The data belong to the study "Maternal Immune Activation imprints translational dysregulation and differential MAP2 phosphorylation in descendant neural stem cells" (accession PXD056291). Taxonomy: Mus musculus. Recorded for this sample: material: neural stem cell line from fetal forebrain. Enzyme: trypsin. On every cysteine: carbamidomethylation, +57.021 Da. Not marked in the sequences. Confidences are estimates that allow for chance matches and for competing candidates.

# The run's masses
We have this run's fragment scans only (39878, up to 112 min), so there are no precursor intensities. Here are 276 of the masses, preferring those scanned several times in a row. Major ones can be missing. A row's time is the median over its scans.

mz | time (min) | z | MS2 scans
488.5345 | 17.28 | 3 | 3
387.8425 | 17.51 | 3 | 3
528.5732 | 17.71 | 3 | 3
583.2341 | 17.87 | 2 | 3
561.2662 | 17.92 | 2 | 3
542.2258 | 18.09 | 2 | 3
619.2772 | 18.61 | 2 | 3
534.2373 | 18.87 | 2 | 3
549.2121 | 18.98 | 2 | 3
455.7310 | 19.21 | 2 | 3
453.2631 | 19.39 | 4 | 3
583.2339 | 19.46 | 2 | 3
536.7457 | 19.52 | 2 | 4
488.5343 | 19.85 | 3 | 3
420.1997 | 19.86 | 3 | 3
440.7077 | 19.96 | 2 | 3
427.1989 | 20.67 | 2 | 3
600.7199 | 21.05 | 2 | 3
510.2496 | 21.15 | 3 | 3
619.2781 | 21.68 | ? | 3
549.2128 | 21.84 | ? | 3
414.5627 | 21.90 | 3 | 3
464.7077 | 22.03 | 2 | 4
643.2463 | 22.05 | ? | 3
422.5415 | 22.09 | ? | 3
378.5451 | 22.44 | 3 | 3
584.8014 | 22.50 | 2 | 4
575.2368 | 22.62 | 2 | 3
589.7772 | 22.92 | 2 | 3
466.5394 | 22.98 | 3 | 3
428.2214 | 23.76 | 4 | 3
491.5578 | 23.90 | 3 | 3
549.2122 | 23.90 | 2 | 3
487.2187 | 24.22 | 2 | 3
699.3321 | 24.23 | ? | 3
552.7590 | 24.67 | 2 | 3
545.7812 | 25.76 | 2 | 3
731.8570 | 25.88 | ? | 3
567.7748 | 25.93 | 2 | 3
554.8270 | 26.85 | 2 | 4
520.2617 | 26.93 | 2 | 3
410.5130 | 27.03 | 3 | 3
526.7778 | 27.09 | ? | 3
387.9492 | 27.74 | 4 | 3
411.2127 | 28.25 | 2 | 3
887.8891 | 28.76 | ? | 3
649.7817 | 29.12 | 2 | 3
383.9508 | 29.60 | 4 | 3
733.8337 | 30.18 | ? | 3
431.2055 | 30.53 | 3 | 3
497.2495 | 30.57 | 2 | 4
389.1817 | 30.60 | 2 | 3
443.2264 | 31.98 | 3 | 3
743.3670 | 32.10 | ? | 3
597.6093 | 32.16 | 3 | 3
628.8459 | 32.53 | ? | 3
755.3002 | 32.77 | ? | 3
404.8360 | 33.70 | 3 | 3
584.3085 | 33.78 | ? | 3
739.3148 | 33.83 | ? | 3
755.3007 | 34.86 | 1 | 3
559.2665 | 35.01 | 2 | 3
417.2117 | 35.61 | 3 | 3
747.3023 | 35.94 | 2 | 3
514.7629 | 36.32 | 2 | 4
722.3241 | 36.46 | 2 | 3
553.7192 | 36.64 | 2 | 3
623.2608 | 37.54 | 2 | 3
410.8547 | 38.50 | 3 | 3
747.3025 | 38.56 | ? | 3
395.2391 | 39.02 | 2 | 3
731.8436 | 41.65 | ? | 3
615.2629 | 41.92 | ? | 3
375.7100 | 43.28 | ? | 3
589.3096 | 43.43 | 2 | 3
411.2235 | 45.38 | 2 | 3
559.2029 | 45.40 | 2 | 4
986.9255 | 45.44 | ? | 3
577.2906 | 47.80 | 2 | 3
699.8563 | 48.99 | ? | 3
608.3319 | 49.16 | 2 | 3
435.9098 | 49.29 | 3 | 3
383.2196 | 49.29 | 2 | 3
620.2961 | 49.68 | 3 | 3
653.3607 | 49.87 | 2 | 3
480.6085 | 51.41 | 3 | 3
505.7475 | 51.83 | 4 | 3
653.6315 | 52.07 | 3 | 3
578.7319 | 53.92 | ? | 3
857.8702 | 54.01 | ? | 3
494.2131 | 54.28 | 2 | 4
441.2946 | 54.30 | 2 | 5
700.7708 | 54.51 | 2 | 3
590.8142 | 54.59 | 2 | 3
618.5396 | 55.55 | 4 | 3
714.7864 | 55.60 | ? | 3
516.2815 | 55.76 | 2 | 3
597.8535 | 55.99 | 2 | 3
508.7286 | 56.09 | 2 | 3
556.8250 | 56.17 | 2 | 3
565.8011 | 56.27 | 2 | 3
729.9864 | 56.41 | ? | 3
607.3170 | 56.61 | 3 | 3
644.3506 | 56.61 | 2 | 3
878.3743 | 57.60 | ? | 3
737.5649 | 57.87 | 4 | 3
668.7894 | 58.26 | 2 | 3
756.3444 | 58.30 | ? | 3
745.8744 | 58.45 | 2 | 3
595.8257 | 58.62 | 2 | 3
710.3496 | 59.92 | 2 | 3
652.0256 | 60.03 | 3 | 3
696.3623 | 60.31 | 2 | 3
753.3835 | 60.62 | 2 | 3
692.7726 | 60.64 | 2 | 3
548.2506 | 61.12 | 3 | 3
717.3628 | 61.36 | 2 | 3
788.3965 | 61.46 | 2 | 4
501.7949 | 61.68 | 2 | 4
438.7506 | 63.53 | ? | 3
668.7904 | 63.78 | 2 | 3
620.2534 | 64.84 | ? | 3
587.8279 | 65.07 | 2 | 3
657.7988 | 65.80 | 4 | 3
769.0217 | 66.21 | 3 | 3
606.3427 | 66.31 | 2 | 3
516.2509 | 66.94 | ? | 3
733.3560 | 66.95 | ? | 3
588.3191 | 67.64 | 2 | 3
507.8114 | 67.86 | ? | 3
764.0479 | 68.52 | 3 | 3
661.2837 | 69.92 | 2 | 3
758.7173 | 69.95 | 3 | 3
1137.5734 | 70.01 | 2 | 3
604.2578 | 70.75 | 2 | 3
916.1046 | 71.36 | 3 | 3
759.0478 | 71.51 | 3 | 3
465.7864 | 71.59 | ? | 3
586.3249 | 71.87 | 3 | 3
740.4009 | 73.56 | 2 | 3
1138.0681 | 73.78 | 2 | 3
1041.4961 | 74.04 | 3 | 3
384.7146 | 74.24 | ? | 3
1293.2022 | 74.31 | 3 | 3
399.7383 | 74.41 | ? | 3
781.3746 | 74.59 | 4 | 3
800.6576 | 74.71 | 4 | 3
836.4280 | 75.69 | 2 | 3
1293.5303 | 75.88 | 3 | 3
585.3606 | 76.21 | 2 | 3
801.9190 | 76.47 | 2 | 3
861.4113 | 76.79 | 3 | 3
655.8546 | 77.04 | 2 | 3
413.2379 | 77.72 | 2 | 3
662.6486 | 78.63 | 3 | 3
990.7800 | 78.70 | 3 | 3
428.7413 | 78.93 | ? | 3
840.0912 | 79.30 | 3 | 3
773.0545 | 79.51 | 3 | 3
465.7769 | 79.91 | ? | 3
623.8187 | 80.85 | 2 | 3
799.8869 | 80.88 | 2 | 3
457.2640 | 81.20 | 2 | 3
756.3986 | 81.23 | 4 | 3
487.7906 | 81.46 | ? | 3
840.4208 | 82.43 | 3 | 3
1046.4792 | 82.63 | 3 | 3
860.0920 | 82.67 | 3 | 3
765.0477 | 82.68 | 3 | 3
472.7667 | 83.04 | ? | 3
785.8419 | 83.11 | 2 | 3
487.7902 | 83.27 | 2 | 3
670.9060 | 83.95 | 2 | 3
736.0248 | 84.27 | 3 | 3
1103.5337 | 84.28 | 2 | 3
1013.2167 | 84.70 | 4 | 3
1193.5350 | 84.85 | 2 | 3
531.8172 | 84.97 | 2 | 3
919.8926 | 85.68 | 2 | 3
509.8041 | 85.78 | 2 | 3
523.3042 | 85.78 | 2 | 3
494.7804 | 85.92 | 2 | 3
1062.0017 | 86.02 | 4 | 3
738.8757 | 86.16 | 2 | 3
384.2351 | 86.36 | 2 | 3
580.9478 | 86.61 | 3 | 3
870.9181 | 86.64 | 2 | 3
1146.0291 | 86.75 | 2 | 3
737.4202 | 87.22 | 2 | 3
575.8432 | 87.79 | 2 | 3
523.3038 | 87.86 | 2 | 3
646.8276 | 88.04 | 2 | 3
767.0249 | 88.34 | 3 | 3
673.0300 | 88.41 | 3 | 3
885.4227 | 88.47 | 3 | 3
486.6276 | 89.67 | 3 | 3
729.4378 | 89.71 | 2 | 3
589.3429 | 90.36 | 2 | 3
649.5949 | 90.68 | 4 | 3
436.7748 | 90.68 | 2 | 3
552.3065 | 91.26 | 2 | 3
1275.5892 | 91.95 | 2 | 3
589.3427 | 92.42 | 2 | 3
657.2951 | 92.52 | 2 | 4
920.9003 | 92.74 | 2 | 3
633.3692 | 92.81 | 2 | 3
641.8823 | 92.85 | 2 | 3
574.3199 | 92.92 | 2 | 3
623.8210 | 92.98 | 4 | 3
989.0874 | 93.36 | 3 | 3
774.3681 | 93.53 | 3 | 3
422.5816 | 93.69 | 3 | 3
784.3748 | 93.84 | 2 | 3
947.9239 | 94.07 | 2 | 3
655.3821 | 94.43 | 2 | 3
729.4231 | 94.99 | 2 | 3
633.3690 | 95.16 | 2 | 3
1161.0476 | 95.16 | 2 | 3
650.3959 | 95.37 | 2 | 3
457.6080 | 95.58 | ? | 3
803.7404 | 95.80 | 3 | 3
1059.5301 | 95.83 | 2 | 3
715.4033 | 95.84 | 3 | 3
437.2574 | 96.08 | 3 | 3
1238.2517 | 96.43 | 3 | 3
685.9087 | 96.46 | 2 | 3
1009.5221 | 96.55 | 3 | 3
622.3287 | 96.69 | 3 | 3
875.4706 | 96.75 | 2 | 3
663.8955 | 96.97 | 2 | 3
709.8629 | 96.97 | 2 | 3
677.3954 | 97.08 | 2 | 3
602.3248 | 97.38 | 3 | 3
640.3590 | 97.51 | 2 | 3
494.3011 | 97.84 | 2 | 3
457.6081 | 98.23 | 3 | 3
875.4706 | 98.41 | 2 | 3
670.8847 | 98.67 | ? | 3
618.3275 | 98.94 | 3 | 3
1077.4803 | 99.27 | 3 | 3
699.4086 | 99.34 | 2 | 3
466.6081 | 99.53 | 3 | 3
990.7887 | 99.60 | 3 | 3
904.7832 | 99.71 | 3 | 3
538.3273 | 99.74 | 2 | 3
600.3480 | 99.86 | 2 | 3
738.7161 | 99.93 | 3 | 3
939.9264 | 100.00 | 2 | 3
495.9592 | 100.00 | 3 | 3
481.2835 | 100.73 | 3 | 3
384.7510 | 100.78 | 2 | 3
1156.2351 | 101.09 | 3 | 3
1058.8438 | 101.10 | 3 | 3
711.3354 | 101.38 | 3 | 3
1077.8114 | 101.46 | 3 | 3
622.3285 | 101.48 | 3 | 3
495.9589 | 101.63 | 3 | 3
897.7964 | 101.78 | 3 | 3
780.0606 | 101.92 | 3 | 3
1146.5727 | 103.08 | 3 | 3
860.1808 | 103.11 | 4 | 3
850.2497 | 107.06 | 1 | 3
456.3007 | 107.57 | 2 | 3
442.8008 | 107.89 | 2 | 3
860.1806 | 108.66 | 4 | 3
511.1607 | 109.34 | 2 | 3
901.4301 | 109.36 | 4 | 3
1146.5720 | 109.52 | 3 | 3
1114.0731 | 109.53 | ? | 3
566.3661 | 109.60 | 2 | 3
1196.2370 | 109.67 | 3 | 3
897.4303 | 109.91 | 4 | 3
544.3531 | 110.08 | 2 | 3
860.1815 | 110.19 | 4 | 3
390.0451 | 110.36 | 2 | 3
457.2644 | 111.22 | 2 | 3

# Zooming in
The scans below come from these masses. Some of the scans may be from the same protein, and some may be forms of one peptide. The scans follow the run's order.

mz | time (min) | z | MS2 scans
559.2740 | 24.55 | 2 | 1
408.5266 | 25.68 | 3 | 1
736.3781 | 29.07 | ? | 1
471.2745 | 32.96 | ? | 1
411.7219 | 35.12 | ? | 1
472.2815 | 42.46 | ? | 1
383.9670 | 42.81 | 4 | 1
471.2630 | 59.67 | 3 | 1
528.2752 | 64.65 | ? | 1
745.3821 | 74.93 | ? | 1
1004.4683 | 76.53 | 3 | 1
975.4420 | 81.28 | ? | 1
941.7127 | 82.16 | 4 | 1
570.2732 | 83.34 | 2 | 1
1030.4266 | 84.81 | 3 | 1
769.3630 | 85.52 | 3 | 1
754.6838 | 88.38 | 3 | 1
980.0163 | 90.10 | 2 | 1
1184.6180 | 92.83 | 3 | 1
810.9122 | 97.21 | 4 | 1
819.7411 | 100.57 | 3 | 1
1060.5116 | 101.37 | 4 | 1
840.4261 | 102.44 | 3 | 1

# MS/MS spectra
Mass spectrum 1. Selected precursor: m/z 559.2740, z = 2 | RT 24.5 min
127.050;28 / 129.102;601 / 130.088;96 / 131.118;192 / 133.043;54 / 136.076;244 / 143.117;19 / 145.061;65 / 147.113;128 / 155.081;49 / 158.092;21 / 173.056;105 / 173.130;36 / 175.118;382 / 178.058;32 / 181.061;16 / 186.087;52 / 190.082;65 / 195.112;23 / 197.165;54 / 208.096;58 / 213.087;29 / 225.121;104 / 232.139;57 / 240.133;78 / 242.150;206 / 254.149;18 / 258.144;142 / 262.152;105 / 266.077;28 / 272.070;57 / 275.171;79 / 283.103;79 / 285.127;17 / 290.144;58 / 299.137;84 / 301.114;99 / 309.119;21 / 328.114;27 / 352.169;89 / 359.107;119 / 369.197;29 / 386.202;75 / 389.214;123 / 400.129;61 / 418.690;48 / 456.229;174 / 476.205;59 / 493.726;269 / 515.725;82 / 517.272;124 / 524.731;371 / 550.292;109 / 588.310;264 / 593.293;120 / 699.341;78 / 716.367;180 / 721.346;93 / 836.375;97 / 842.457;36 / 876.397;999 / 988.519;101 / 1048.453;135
Matches:
#1 IQCQAQVDR (very high)
Matched peaks:
y(1)	175.12
y(2)	290.14
y(3)	389.21
y(4)	517.27
y(5)	588.31
y(6)	716.37
y(7)	876.40
b(2)	242.15
y(1)-NH3	158.09
y(6)-NH3	699.34
y(8)-H2O^2+	493.73
b(2)-NH3	225.12
imm C(cam)	133.04

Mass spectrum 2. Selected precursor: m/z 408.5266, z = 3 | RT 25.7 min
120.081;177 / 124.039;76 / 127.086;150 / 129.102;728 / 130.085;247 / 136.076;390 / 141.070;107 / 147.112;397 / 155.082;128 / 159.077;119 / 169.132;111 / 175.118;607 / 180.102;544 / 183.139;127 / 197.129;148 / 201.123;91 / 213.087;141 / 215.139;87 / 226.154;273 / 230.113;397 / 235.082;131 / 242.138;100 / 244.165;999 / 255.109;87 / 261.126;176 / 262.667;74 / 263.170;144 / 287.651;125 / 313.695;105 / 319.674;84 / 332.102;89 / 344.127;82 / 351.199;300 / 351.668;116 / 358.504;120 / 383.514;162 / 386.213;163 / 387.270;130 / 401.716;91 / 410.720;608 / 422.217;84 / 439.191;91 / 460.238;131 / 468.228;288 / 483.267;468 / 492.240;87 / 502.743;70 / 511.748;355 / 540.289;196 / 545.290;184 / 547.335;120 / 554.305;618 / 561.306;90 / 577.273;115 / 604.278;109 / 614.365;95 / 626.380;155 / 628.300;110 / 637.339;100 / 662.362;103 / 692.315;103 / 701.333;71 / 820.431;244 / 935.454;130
Matches:
#1 GGSSDGTDRFPK (very high)
Matched peaks:
y(1)	147.11
y(2)	244.17
y(4)	547.34
y(5)	662.36
y(7)	820.43
y(7)^2+	410.72
y(8)	935.45
y(8)^2+	468.23
y(9)^2+	511.75
y(1)-H2O	129.10
y(1)-NH3	130.09
y(2)-H2O	226.15
y(7)-H2O^2+	401.72
y(9)-H2O^2+	502.74
imm F	120.08

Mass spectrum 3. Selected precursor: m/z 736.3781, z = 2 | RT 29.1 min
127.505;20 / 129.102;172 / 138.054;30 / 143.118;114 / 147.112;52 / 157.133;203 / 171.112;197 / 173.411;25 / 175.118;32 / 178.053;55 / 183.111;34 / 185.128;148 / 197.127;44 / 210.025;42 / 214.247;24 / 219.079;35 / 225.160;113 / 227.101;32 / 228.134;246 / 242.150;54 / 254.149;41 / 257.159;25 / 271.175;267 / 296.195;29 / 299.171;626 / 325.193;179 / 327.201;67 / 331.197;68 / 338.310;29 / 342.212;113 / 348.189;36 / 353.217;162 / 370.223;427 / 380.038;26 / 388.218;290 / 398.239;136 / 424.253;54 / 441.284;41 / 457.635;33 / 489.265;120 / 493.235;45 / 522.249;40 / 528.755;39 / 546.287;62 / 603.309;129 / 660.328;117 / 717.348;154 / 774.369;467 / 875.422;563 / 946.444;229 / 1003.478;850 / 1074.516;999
Matches:
#1 VAAGVAGATGGGGGTGPSK (very high)
Matched peaks:
y(1)	147.11
y(3)	331.20
y(4)	388.22
y(5)	489.27
y(6)	546.29
y(7)	603.31
y(8)	660.33
y(9)	717.35
y(10)	774.37
y(11)	875.42
y(13)	1003.48
y(14)	1074.52
b(2)	171.11
b(3)	242.15
b(4)	299.17
b(5)	398.24
y(1)-H2O	129.10
y(13)-H2O^2+	493.24
y(14)-H2O^2+	528.76
a(2)	143.12
a(4)	271.18
int. AGV	228.13

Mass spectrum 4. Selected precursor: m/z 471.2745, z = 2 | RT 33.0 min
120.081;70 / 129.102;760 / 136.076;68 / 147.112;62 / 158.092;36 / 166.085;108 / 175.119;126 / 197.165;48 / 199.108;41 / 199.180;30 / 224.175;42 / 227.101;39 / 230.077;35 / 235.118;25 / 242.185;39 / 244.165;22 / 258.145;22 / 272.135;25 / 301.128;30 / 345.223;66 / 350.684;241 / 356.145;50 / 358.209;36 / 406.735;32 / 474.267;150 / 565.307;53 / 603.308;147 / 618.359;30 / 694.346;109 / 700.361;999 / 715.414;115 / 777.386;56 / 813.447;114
Matches:
#1 KLPEELGR (very high)
Matched peaks:
y(1)	175.12
y(3)	345.22
y(4)	474.27
y(5)	603.31
y(6)	700.36
y(6)^2+	350.68
y(7)	813.45
b(2)	242.19
y(1)-NH3	158.09
b(2)-H2O	224.18
int. PE-CO	199.11
int. PE	227.10
int. PEE	356.15

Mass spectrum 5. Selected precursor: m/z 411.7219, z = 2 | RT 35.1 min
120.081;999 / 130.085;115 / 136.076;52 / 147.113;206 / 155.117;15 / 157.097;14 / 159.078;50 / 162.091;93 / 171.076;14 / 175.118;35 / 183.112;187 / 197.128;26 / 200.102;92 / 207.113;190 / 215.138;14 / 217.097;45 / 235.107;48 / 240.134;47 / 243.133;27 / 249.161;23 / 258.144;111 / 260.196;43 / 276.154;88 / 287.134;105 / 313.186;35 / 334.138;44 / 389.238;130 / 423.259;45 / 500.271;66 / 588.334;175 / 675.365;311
Matches:
#1 FSAQLEK (very high)
Matched peaks:
y(1)	147.11
y(2)	276.15
y(3)	389.24
y(5)	588.33
y(6)	675.37
b(2)	235.11
y(1)-NH3	130.09
y(2)-H2O	258.14
y(4)-NH3	500.27
b(2)-H2O	217.10
a(2)	207.11
int. AQ	200.10
int. LE-CO	215.14
int. LE	243.13
int. SAQ	287.13
int. AQL	313.19
imm F	120.08

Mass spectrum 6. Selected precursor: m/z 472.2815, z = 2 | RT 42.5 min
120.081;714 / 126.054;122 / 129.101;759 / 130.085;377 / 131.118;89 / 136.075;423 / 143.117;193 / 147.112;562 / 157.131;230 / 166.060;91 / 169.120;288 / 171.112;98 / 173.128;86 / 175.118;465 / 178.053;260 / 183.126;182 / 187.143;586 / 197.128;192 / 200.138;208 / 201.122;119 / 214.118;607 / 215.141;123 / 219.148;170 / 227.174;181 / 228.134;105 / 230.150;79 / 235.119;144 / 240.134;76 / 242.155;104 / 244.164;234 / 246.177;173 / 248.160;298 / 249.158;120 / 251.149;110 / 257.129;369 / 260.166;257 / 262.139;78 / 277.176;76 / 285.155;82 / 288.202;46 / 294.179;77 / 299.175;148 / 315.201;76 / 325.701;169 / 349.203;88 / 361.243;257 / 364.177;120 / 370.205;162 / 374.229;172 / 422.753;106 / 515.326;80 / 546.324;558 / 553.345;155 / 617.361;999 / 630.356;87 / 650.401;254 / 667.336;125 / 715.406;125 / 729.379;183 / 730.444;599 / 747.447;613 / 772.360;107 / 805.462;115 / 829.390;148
Matches:
#1 GGVLAGQLTK (very high)
Matched peaks:
y(1)	147.11
y(2)	248.16
y(3)	361.24
y(5)	546.32
y(6)	617.36
y(7)	730.44
b(3)	214.12
y(1)-H2O	129.10
y(1)-NH3	130.09
y(2)-H2O	230.15
int. LAGQ	370.21

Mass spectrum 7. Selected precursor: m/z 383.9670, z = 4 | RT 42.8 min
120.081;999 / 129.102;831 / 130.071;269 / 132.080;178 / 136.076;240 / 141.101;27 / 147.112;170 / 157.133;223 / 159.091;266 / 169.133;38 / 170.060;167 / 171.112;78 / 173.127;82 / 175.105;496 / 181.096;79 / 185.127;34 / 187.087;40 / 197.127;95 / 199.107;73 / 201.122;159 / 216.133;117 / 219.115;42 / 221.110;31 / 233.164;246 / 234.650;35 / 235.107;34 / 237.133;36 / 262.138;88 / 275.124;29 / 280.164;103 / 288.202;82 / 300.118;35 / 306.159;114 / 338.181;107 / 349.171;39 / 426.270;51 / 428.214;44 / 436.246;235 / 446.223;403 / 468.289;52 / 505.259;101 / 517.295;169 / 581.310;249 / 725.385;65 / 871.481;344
Matches:
#1 LFWSKPTVKPSDK (high)
Matched peaks:
y(1)	147.11
y(2)	262.14
y(3)	349.17
y(4)	446.22
y(8)	871.48
y(8)^2+	436.25
y(1)-H2O	129.10
y(4)-H2O	428.21
a(2)	233.16
int. PSD	300.12
int. KPTV	426.27
imm F	120.08
imm W	159.09

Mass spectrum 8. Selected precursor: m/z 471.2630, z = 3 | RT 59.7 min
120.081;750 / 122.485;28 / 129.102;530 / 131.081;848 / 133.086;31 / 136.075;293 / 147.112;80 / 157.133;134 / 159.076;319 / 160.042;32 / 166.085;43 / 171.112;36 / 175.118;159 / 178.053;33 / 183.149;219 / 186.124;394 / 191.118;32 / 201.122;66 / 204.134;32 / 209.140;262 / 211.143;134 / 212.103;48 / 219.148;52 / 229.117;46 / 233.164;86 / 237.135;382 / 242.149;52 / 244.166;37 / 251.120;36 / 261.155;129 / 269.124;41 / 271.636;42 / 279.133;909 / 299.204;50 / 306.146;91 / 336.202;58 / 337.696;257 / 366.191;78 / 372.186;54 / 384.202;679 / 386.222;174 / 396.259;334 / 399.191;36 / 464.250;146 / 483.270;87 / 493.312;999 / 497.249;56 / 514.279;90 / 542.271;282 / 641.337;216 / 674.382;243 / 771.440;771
Matches:
#1 SAFVHVPPLGKPY (very high)
Matched peaks:
y(2)	279.13
y(4)	464.25
y(6)	674.38
y(6)^2+	337.70
y(7)	771.44
y(7)^2+	386.22
b(2)	159.08
b(3)	306.15
b(5)	542.27
b(5)^2+	271.64
b(6)	641.34
a(2)	131.08
a(5)	514.28
int. LG	171.11
int. PL-CO	183.15
int. GK	186.12
int. VH-CO	209.14
int. PL	211.14
int. VH	237.14
int. LGK	299.20
int. VHV	336.20
int. FVH	384.20
int. PLGK	396.26
int. FVHV	483.27
int. PPLGK	493.31
imm F	120.08
imm Y	136.08

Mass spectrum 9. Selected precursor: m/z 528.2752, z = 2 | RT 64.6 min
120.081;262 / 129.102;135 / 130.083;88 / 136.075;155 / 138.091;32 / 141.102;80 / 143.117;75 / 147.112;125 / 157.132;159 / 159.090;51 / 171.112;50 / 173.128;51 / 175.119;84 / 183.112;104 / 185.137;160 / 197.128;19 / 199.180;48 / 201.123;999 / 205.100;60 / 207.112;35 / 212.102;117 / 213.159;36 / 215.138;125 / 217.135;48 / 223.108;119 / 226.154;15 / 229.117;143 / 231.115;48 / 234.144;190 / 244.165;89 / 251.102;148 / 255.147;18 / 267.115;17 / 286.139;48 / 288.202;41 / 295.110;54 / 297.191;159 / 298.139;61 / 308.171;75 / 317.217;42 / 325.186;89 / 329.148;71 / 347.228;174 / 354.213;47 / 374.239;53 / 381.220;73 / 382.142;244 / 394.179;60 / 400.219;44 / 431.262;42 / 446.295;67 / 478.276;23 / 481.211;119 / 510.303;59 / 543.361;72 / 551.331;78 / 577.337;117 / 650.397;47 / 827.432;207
Matches:
#1 DLSYMVISK (very high)
Matched peaks:
y(1)	147.11
y(2)	234.14
y(3)	347.23
y(4)	446.30
y(5)	577.34
y(7)	827.43
b(2)	229.12
y(1)-H2O	129.10
y(4)-NH3^2+	215.14
b(3)-H2O	298.14
a(2)	201.12
int. SYM	382.14
int. YMV	394.18
int. SYMV	481.21
imm Y	136.08

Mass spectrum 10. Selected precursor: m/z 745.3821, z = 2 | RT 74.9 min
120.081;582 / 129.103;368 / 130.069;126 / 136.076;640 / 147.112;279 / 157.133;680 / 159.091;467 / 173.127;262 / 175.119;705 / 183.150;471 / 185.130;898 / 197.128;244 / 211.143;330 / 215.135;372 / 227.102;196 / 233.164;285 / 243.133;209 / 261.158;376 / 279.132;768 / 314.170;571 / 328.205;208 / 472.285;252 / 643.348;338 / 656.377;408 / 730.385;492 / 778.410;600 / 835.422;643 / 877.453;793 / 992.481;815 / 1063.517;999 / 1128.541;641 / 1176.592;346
Matches:
#1 ALEIADFSGNPLSR (very high)
Matched peaks:
y(1)	175.12
y(4)	472.29
y(6)	643.35
y(7)	730.39
y(8)	877.45
y(9)	992.48
y(10)	1063.52
y(11)	1176.59
b(2)	185.13
b(3)	314.17
a(2)	157.13
int. PL-CO	183.15
int. PL	211.14
int. LE	243.13
imm F	120.08

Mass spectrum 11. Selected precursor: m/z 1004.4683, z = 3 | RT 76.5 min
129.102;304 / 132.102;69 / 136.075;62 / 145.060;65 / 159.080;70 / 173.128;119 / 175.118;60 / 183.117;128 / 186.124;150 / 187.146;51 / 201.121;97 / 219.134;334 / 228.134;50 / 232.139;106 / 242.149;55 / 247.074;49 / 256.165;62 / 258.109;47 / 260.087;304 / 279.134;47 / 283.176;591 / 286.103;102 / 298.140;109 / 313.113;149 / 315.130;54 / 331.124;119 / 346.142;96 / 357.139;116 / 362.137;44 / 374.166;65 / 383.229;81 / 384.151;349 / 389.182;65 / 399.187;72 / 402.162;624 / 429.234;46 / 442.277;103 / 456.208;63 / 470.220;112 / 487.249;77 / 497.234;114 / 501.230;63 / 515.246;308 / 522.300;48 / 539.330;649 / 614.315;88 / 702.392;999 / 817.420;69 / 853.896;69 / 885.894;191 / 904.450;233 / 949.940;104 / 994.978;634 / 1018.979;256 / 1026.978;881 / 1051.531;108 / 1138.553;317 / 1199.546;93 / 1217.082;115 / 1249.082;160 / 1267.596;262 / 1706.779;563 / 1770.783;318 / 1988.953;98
Matches:
#1 SGDAAIVDMVPGKPM(ox)CVESFSDYPPLGR (very high)
Matched peaks:
y(1)	175.12
y(2)	232.14
y(4)	442.28
y(5)	539.33
y(6)	702.39
y(7)	817.42
y(8)	904.45
y(10)	1138.55
y(11)	1267.60
y(15)	1770.78
y(15)^2+	885.89
y(16)^2+	949.94
y(18)^2+	1026.98
y(21)^2+	1199.55
y(22)^2+	1249.08
b(2)	145.06
b(3)	260.09
b(4)	331.12
b(5)	402.16
b(6)	515.25
b(7)	614.32
y(5)-NH3	522.30
y(15)-CH4SO	1706.78
y(15)-CH4SO^2+	853.90
y(18)-CH4SO	1988.95
y(18)-CH4SO^2+	994.98
y(22)-CH4SO^2+	1217.08
b(4)-H2O	313.11
b(5)-H2O	384.15
b(6)-H2O	497.23
a(5)	374.17
a(6)	487.25
int. GK	186.12
int. DM	247.07
int. AAI	256.17
int. DAA	258.11
int. PGK	283.18
int. GDAA	315.13
int. VDM	346.14
imm Y	136.08

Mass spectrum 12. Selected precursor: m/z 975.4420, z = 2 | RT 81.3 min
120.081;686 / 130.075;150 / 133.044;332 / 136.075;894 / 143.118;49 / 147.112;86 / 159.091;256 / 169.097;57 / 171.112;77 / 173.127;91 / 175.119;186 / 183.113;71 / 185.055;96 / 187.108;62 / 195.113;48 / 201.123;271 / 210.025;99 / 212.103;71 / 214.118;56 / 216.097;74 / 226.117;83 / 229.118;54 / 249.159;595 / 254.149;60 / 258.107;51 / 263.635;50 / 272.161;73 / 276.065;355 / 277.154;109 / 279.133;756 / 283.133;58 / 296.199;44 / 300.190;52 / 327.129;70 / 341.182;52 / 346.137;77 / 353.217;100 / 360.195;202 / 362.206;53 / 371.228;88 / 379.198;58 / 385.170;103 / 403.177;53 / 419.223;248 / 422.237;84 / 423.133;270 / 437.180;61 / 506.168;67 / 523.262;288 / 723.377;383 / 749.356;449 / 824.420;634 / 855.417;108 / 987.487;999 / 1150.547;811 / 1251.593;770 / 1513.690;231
Matches:
#1 YLCDFTYYTSLYQGR (very high)
Matched peaks:
y(1)	175.12
y(3)	360.20
y(4)	523.26
y(6)	723.38
y(7)	824.42
y(8)	987.49
y(9)	1150.55
y(10)	1251.59
y(12)	1513.69
b(2)	277.15
b(3)	437.18
a(2)	249.16
int. SL-CO	173.13
int. SL-H2O	183.11
int. SL	201.12
int. CD	276.07
int. CDF	423.13
imm F	120.08
imm C(cam)	133.04
imm Y	136.08

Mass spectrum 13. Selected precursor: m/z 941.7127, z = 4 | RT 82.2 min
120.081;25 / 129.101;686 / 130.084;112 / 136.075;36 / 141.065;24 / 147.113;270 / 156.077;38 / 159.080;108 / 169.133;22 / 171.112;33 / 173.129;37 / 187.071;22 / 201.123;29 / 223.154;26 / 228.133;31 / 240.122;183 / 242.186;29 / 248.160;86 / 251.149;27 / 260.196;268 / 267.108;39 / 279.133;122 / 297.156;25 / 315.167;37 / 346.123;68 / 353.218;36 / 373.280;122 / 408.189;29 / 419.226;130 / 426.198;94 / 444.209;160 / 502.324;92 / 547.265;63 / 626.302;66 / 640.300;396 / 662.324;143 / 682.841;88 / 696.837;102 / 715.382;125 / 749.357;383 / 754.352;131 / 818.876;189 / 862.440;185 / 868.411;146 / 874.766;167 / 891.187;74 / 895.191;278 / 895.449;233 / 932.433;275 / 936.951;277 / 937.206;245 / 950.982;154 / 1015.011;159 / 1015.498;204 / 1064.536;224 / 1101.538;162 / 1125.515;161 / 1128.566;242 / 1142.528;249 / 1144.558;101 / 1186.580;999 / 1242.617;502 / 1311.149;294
Matches:
#1 GEKEQQEAIEHIDEVQNEIDRLNEQASEEILK (high)
Matched peaks:
y(1)	147.11
y(2)	260.20
y(3)	373.28
y(4)	502.32
y(12)^2+	715.38
y(16)^2+	950.98
y(17)^2+	1015.01
y(18)^2+	1064.54
y(20)^2+	1186.58
y(22)^3+	874.77
y(30)^4+	895.19
b(2)	187.07
b(3)	315.17
b(4)	444.21
b(10)	1142.53
b(11)^2+	640.30
b(12)^2+	696.84
b(13)^2+	754.35
b(14)^2+	818.88
b(15)^2+	868.41
b(16)^2+	932.43
y(1)-H2O	129.10
y(1)-NH3	130.08
y(2)-H2O	242.19
b(3)-H2O	297.16
b(4)-H2O	426.20
b(10)-NH3	1125.52
precursor-H2O^4+	937.21
int. HI-CO	223.15
int. VQ	228.13
int. HI	251.15
int. EH	267.11
int. SEE	346.12
y(30)^4+ isotope	895.45

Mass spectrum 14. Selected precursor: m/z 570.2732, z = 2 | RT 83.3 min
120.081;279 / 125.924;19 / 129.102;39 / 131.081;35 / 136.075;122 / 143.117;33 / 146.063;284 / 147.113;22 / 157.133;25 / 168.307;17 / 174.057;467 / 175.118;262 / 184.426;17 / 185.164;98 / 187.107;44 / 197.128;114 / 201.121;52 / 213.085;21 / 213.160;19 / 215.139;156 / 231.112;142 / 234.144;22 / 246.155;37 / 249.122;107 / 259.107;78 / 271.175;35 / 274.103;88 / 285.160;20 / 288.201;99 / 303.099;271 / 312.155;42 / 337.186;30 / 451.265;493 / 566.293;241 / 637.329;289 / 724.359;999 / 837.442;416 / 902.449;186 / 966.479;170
Matches:
#1 (ac)-MELSADYLR (very high)
Matched peaks:
y(1)	175.12
y(2)	288.20
y(3)	451.27
y(4)	566.29
y(5)	637.33
y(6)	724.36
y(7)	837.44
y(8)	966.48
b(1)	174.06
b(2)	303.10
y(2)-NH3	271.18
a(1)	146.06
int. LS	201.12
int. SAD	274.10
imm Y	136.08

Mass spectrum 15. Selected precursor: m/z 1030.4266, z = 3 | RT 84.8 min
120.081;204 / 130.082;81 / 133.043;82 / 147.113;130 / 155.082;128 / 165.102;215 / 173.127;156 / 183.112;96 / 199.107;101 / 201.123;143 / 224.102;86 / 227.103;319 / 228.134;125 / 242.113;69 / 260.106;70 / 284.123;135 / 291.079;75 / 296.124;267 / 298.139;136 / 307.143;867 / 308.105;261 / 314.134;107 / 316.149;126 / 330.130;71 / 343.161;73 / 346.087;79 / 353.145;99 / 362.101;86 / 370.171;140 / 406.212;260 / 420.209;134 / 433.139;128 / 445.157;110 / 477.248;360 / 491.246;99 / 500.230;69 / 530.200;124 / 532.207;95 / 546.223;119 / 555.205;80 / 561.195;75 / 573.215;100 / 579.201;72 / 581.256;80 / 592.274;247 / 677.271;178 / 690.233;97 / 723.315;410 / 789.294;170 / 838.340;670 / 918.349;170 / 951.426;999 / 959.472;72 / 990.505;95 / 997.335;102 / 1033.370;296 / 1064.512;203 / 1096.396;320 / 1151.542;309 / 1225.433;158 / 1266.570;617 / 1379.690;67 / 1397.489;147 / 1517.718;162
Matches:
#1 FCPGSQCCVEDGPESIDSIIDMDAVCK (very high)
Matched peaks:
y(1)	147.11
y(2)	307.14
y(3)	406.21
y(4)	477.25
y(5)	592.27
y(6)	723.32
y(7)	838.34
y(8)	951.43
y(9)	1064.51
y(10)	1151.54
y(11)	1266.57
b(2)	308.11
b(6)	677.27
b(8)	997.34
b(9)	1096.40
b(10)	1225.43
b(12)	1397.49
int. PG	155.08
int. SI-CO	173.13
int. SI-H2O	183.11
int. PE-CO	199.11
int. SI	201.12
int. PGS-H2O	224.10
int. PE	227.10
int. PGS	242.11
int. CV	260.11
int. GPE	284.12
int. PES-H2O	296.12
int. SID-H2O	298.14
int. PES	314.13
int. SID	316.15
int. DMD	362.10
int. PGSQ	370.17
int. DMDA	433.14
int. PGSQC	530.20
int. PGSQCC	690.23
imm F	120.08
imm C(cam)	133.04
Apparently also in the isolation window: GAVDDDVAEADIISTVEFNHSGELLATGDK, 3+, precursor 1030.16. Ions: b(3) 228.13, b(4) 343.16, y(4) 420.21, y(5) 491.25, b(6) 573.22, y(10) 990.51, y(14) 1517.72

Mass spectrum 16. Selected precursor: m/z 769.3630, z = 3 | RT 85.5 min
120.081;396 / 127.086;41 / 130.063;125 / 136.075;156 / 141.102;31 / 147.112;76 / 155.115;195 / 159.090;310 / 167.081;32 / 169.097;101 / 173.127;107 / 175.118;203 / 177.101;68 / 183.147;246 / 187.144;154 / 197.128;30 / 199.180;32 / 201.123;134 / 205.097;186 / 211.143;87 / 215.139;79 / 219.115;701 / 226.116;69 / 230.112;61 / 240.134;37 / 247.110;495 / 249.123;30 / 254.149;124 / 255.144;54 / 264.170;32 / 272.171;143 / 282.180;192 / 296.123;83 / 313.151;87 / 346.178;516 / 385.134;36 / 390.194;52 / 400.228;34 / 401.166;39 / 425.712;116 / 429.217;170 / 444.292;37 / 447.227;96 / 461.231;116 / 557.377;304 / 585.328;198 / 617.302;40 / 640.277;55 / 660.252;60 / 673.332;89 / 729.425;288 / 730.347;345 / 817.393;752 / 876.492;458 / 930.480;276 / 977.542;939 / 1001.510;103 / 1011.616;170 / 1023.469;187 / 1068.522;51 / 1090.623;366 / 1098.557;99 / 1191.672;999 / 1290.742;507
Matches:
#1 EGDTQFWLSSGPALSGSWQPR (high)
Matched peaks:
y(1)	175.12
y(2)	272.17
y(3)	400.23
y(5)	673.33
y(7)	817.39
y(8)	930.48
y(9)	1001.51
y(10)	1098.56
y(2)-NH3	255.14
b(4)-H2O	385.13
b(6)-H2O	660.25
int. GPA	226.12
int. PAL	282.18
int. SGPA	313.15
imm F	120.08
imm W	159.09
Apparently also in the isolation window: M(ox)VVTLTFGDIVAVR, 2+, precursor 768.93. Ions: b(2) 247.11, b(3) 346.18, y(4) 444.29, b(4) 447.23, y(5) 557.38, y(7) 729.43, y(8) 876.49, y(9) 977.54, y(10) 1090.62, y(11) 1191.67, y(12) 1290.74

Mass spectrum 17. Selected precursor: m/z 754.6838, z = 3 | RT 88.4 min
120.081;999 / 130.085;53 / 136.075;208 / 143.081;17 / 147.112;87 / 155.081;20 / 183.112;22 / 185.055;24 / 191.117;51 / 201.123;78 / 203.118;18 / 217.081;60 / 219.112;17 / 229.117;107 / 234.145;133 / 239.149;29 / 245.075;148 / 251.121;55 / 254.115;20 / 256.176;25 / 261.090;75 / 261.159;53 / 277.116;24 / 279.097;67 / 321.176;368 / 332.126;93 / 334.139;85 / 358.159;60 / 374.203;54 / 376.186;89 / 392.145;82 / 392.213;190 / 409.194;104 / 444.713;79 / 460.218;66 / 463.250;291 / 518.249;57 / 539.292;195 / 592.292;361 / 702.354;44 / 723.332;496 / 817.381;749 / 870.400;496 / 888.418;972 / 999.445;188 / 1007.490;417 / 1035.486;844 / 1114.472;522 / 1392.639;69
Matches:
#1 VRGPEYDAFLDEFMEAASSK (very high)
Matched peaks:
y(1)	147.11
y(2)	234.15
y(3)	321.18
y(4)	392.21
y(5)	463.25
y(6)	592.29
y(7)	723.33
y(8)	870.40
y(9)	999.45
y(10)	1114.47
b(2)	256.18
b(5)	539.29
b(6)	702.35
b(7)	817.38
b(7)^2+	409.19
b(8)	888.42
b(8)^2+	444.71
b(9)	1035.49
b(9)^2+	518.25
b(12)	1392.64
y(1)-NH3	130.09
y(4)-H2O	374.20
b(2)-NH3	239.15
b(2)-NH3^2+	120.08
a(9)	1007.49
int. AA	143.08
int. GP	155.08
int. AF-CO	191.12
int. LD-CO	201.12
int. DE-CO	217.08
int. AF	219.11
int. LD	229.12
int. DE	245.08
int. ME	261.09
int. FL	261.16
int. EF	277.12
int. YD	279.10
int. MEA	332.13
int. DAF	334.14
int. LDE	358.16
int. FLD	376.19
int. DEF	392.15
imm Y	136.08

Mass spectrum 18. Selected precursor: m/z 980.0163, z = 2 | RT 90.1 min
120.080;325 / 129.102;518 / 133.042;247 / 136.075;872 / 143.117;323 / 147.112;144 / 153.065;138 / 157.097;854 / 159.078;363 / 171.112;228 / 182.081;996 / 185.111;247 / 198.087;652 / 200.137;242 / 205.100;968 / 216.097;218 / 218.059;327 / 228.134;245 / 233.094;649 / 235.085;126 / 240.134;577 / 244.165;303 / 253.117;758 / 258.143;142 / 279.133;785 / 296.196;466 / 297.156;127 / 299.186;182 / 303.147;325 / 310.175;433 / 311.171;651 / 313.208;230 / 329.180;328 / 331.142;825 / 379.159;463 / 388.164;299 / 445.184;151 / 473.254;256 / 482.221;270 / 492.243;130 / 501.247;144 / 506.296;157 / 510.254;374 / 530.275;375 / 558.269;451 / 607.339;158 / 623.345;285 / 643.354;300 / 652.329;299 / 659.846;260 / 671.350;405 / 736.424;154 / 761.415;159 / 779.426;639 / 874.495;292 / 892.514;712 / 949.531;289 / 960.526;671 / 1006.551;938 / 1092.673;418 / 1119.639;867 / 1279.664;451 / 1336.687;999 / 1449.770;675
Matches:
#1 KTYITTALGGICGIIGSAY (very high)
Matched peaks:
y(1)	182.08
y(2)	253.12
y(5)	510.25
b(4)	506.30
b(5)	607.34
b(7)	779.43
b(8)	892.51
b(9)	949.53
b(10)	1006.55
b(11)	1119.64
b(12)	1279.66
b(13)	1336.69
b(14)	1449.77
y(4)-H2O	379.16
y(5)-H2O	492.24
b(7)-H2O	761.42
b(8)-H2O	874.50
b(13)-H2O^2+	659.85
int. GSA-H2O	198.09
int. GSA	216.10
int. LGG	228.13
int. IGS-H2O	240.13
int. IGS	258.14
int. IGSA	329.18
int. GIC	331.14
int. GGIC	388.16
imm C(cam)	133.04
imm Y	136.08

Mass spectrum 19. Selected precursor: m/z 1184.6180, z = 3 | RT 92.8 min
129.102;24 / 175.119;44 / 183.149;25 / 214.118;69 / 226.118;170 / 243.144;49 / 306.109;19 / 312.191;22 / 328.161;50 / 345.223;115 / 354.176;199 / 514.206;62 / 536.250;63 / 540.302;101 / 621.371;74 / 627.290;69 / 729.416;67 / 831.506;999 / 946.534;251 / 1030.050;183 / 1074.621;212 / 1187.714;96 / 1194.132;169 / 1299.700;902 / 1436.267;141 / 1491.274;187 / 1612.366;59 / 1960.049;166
Matches:
#1 GGVNPQQCLPITLDVGTENEELLKDPLYIGLR (high)
Matched peaks:
y(1)	175.12
y(3)	345.22
y(5)	621.37
y(7)	831.51
y(8)	946.53
y(9)	1074.62
y(10)	1187.71
y(17)	1960.05
y(18)^2+	1030.05
y(23)^2+	1299.70
y(25)^2+	1436.27
b(3)	214.12
b(4)	328.16
y(26)-H2O^2+	1491.27
b(6)-NH3	536.25
int. PQ	226.12
int. PIT	312.19
int. PQQ	354.18
int. PQQC	514.21
int. PITLD	540.30
int. PQQCL	627.29

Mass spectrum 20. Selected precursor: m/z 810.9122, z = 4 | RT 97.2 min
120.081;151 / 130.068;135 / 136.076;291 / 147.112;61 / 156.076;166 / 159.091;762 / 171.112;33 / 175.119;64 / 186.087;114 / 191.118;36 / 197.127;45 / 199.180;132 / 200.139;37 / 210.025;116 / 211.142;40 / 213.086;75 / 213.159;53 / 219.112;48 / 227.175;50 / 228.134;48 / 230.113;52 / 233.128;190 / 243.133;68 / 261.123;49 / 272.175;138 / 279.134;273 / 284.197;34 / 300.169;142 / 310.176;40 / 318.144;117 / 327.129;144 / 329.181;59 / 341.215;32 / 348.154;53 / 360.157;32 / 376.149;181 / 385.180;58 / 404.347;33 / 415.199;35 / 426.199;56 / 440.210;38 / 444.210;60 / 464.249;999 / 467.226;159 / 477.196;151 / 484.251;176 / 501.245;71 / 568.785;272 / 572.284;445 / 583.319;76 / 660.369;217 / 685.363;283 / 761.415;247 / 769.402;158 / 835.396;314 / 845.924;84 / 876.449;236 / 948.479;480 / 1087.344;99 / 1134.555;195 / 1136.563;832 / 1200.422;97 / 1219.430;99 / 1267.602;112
Matches:
#1 VEHTPDGVLWLDTQVVLAMPYDTPVPGYK (high)
Matched peaks:
y(1)	147.11
y(2)	310.18
y(4)	464.25
y(6)	660.37
y(7)	761.42
y(8)	876.45
y(10)	1136.56
y(10)^2+	568.79
y(11)	1267.60
b(4)	467.23
b(8)	835.40
b(9)	948.48
b(10)	1134.56
b(15)^2+	845.92
int. PV	197.13
int. QV-CO	200.14
int. PD	213.09
int. VL	213.16
int. QV	228.13
int. TQ	230.11
int. PY-CO	233.13
int. PY	261.12
int. LW-CO	272.18
int. VLA	284.20
int. LW	300.17
int. PGY	318.14
int. TQV	329.18
int. PYD	376.15
int. WLD	415.20
int. DTQV	444.21
int. PYDT	477.20
imm Y	136.08
imm W	159.09

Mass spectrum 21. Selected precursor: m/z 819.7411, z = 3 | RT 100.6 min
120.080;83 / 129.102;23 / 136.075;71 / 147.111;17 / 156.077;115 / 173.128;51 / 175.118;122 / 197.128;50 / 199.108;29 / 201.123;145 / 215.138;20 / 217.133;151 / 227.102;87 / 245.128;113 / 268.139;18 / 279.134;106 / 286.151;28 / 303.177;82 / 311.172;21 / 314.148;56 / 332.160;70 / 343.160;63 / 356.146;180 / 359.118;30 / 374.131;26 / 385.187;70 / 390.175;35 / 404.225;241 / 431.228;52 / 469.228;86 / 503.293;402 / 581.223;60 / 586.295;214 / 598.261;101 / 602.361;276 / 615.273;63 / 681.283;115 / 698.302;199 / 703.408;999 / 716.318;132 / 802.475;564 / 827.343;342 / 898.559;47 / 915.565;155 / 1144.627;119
Matches:
#1 SDGNQLTPEEIENDLVTVVTQR (very high)
Matched peaks:
y(1)	175.12
y(2)	303.18
y(3)	404.23
y(4)	503.29
y(5)	602.36
y(6)	703.41
y(7)	802.48
y(8)	915.57
y(10)	1144.63
b(4)	374.13
b(6)	615.27
b(7)	716.32
y(2)-NH3	286.15
b(7)-H2O	698.30
int. VT-CO	173.13
int. LT-H2O	197.13
int. TP	199.11
int. VT	201.12
int. LT	215.14
int. PE	227.10
int. NDL	343.16
int. PEE	356.15
int. END	359.12
int. PEEI	469.23

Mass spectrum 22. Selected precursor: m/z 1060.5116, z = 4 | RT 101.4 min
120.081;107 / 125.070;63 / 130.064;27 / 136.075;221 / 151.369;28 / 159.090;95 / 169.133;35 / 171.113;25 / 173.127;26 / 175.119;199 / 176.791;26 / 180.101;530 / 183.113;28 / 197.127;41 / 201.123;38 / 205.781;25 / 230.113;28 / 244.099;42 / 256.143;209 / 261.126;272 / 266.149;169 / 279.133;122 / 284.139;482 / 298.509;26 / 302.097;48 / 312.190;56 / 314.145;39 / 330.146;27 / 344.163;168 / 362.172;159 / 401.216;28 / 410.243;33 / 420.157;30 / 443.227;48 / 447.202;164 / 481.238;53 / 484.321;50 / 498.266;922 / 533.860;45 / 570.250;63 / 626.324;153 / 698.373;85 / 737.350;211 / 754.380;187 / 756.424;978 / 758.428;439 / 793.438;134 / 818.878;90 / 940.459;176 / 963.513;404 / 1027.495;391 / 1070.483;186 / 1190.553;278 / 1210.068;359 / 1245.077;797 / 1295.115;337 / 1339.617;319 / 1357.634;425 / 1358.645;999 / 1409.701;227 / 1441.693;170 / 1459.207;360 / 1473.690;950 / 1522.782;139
Matches:
#1 DADFGTVHGAVSVTPPAPTLLSGEPWYPWYSWQQPPER (high)
Matched peaks:
y(1)	175.12
y(3)	401.22
y(4)	498.27
y(5)	626.32
y(6)	754.38
y(7)	940.46
y(8)	1027.50
y(9)	1190.55
y(11)	1473.69
y(11)^2+	737.35
y(12)^2+	818.88
y(19)^2+	1210.07
y(24)^2+	1441.69
b(3)	302.10
b(11)	1070.48
b(14)	1357.63
y(4)-NH3	481.24
b(12)-H2O^2+	570.25
b(14)-H2O	1339.62
int. AV	171.11
int. TV-CO	173.13
int. TV-H2O	183.11
int. TV	201.12
int. PW-CO	256.14
int. PPA	266.15
int. PW	284.14
int. PTL	312.19
int. PWY	447.20
imm F	120.08
imm Y	136.08
imm W	159.09

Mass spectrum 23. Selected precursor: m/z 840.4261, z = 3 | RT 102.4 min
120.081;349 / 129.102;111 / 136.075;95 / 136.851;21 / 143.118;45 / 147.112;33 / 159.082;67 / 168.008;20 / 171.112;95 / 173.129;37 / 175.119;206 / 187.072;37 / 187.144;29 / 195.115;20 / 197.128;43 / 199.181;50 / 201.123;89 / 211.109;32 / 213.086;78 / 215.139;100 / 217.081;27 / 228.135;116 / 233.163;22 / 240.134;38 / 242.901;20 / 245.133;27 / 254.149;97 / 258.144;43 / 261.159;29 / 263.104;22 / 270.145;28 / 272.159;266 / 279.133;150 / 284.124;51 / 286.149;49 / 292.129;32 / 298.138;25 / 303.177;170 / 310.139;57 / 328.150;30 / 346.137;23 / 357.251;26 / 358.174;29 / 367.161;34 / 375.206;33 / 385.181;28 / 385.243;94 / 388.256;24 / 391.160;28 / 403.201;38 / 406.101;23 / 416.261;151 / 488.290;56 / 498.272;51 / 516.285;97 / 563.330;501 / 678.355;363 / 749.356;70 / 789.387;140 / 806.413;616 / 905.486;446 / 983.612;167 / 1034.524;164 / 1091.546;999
Matches:
#1 TGILMLNMGGPETLGEVQDFLQR (very high)
Matched peaks:
y(1)	175.12
y(2)	303.18
y(3)	416.26
y(4)	563.33
y(5)	678.36
y(6)	806.41
y(7)	905.49
y(8)	1034.52
y(9)	1091.55
b(3)	272.16
b(4)	385.24
b(5)	516.29
y(2)-NH3	286.15
y(6)-NH3	789.39
b(3)-H2O	254.15
b(5)-H2O	498.27
a(4)	357.25
a(5)	488.29
int. GI-CO	143.12
int. GI	171.11
int. GE	187.07
int. TL-CO	187.14
int. TL-H2O	197.13
int. TL	215.14
int. LN	228.14
int. FL-CO	233.16
int. LM	245.13
int. FL	261.16
int. DF	263.10
int. GPE	284.12
int. PET-H2O	310.14
int. PET	328.15
int. QDF	391.16
imm F	120.08

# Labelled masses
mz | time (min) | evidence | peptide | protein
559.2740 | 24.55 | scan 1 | IQCQAQVDR | Pygb
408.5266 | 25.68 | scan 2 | GGSSDGTDRFPK | Atrx
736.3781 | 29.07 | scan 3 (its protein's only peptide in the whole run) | VAAGVAGATGGGGGTGPSK | Cbx6 (rests on one peptide)
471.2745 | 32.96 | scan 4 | KLPEELGR | Sptbn1
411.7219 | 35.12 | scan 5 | FSAQLEK | Pygb
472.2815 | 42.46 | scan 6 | GGVLAGQLTK | Acp6
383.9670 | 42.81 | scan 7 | LFWSKPTVKPSDK | Cd109
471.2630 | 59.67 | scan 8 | SAFVHVPPLGKPY | Pgpep1
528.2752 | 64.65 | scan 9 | DLSYMVISK | Cd109
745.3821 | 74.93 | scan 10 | ALEIADFSGNPLSR | Scrib
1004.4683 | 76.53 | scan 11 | SGDAAIVDMVPGKPM(ox)CVESFSDYPPLGR | Eef1a1
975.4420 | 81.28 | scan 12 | YLCDFTYYTSLYQGR | Pgpep1
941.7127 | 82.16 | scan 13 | GEKEQQEAIEHIDEVQNEIDRLNEQASEEILK | Set
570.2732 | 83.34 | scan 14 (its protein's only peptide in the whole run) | (ac)-MELSADYLR | Bola2 (rests on one peptide)
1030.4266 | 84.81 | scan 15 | FCPGSQCCVEDGPESIDSIIDMDAVCK | Pgpep1
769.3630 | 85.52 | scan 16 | EGDTQFWLSSGPALSGSWQPR | Cd109
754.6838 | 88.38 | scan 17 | VRGPEYDAFLDEFMEAASSK | Me1
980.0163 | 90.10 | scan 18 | KTYITTALGGICGIIGSAY | Ndufa11
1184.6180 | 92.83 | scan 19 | GGVNPQQCLPITLDVGTENEELLKDPLYIGLR | Me1
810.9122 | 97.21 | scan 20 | VEHTPDGVLWLDTQVVLAMPYDTPVPGYK | Pygb
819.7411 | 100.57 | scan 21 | SDGNQLTPEEIENDLVTVVTQR | Cd109
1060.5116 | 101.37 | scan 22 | DADFGTVHGAVSVTPPAPTLLSGEPWYPWYSWQQPPER | Mrps18b
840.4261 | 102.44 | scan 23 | TGILMLNMGGPETLGEVQDFLQR | Fech

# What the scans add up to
- Scans 1, 5 and 20: 3 peptides of Glycogen phosphorylase, brain form (Pygb, Q8CI94). These scans cover residues 207-235, 546-552 and 782-790 of its 843 residues.
- Scans 7, 9, 16 and 21: 4 peptides of CD109 antigen (Cd109, Q8R422). These scans cover residues 380-401, 497-505, 563-575 and 1120-1140 of its 1442 residues.
- Scans 8, 12 and 15: 3 peptides of Pyroglutamyl-peptidase 1 (Pgpep1, Q9ESW8). These scans cover residues 101-127, 147-161 and 164-176 of its 209 residues.
- Scans 17 and 19: 2 peptides of NADP-dependent malic enzyme (Me1, P06801). These scans cover residues 181-212 and 216-235 of its 572 residues.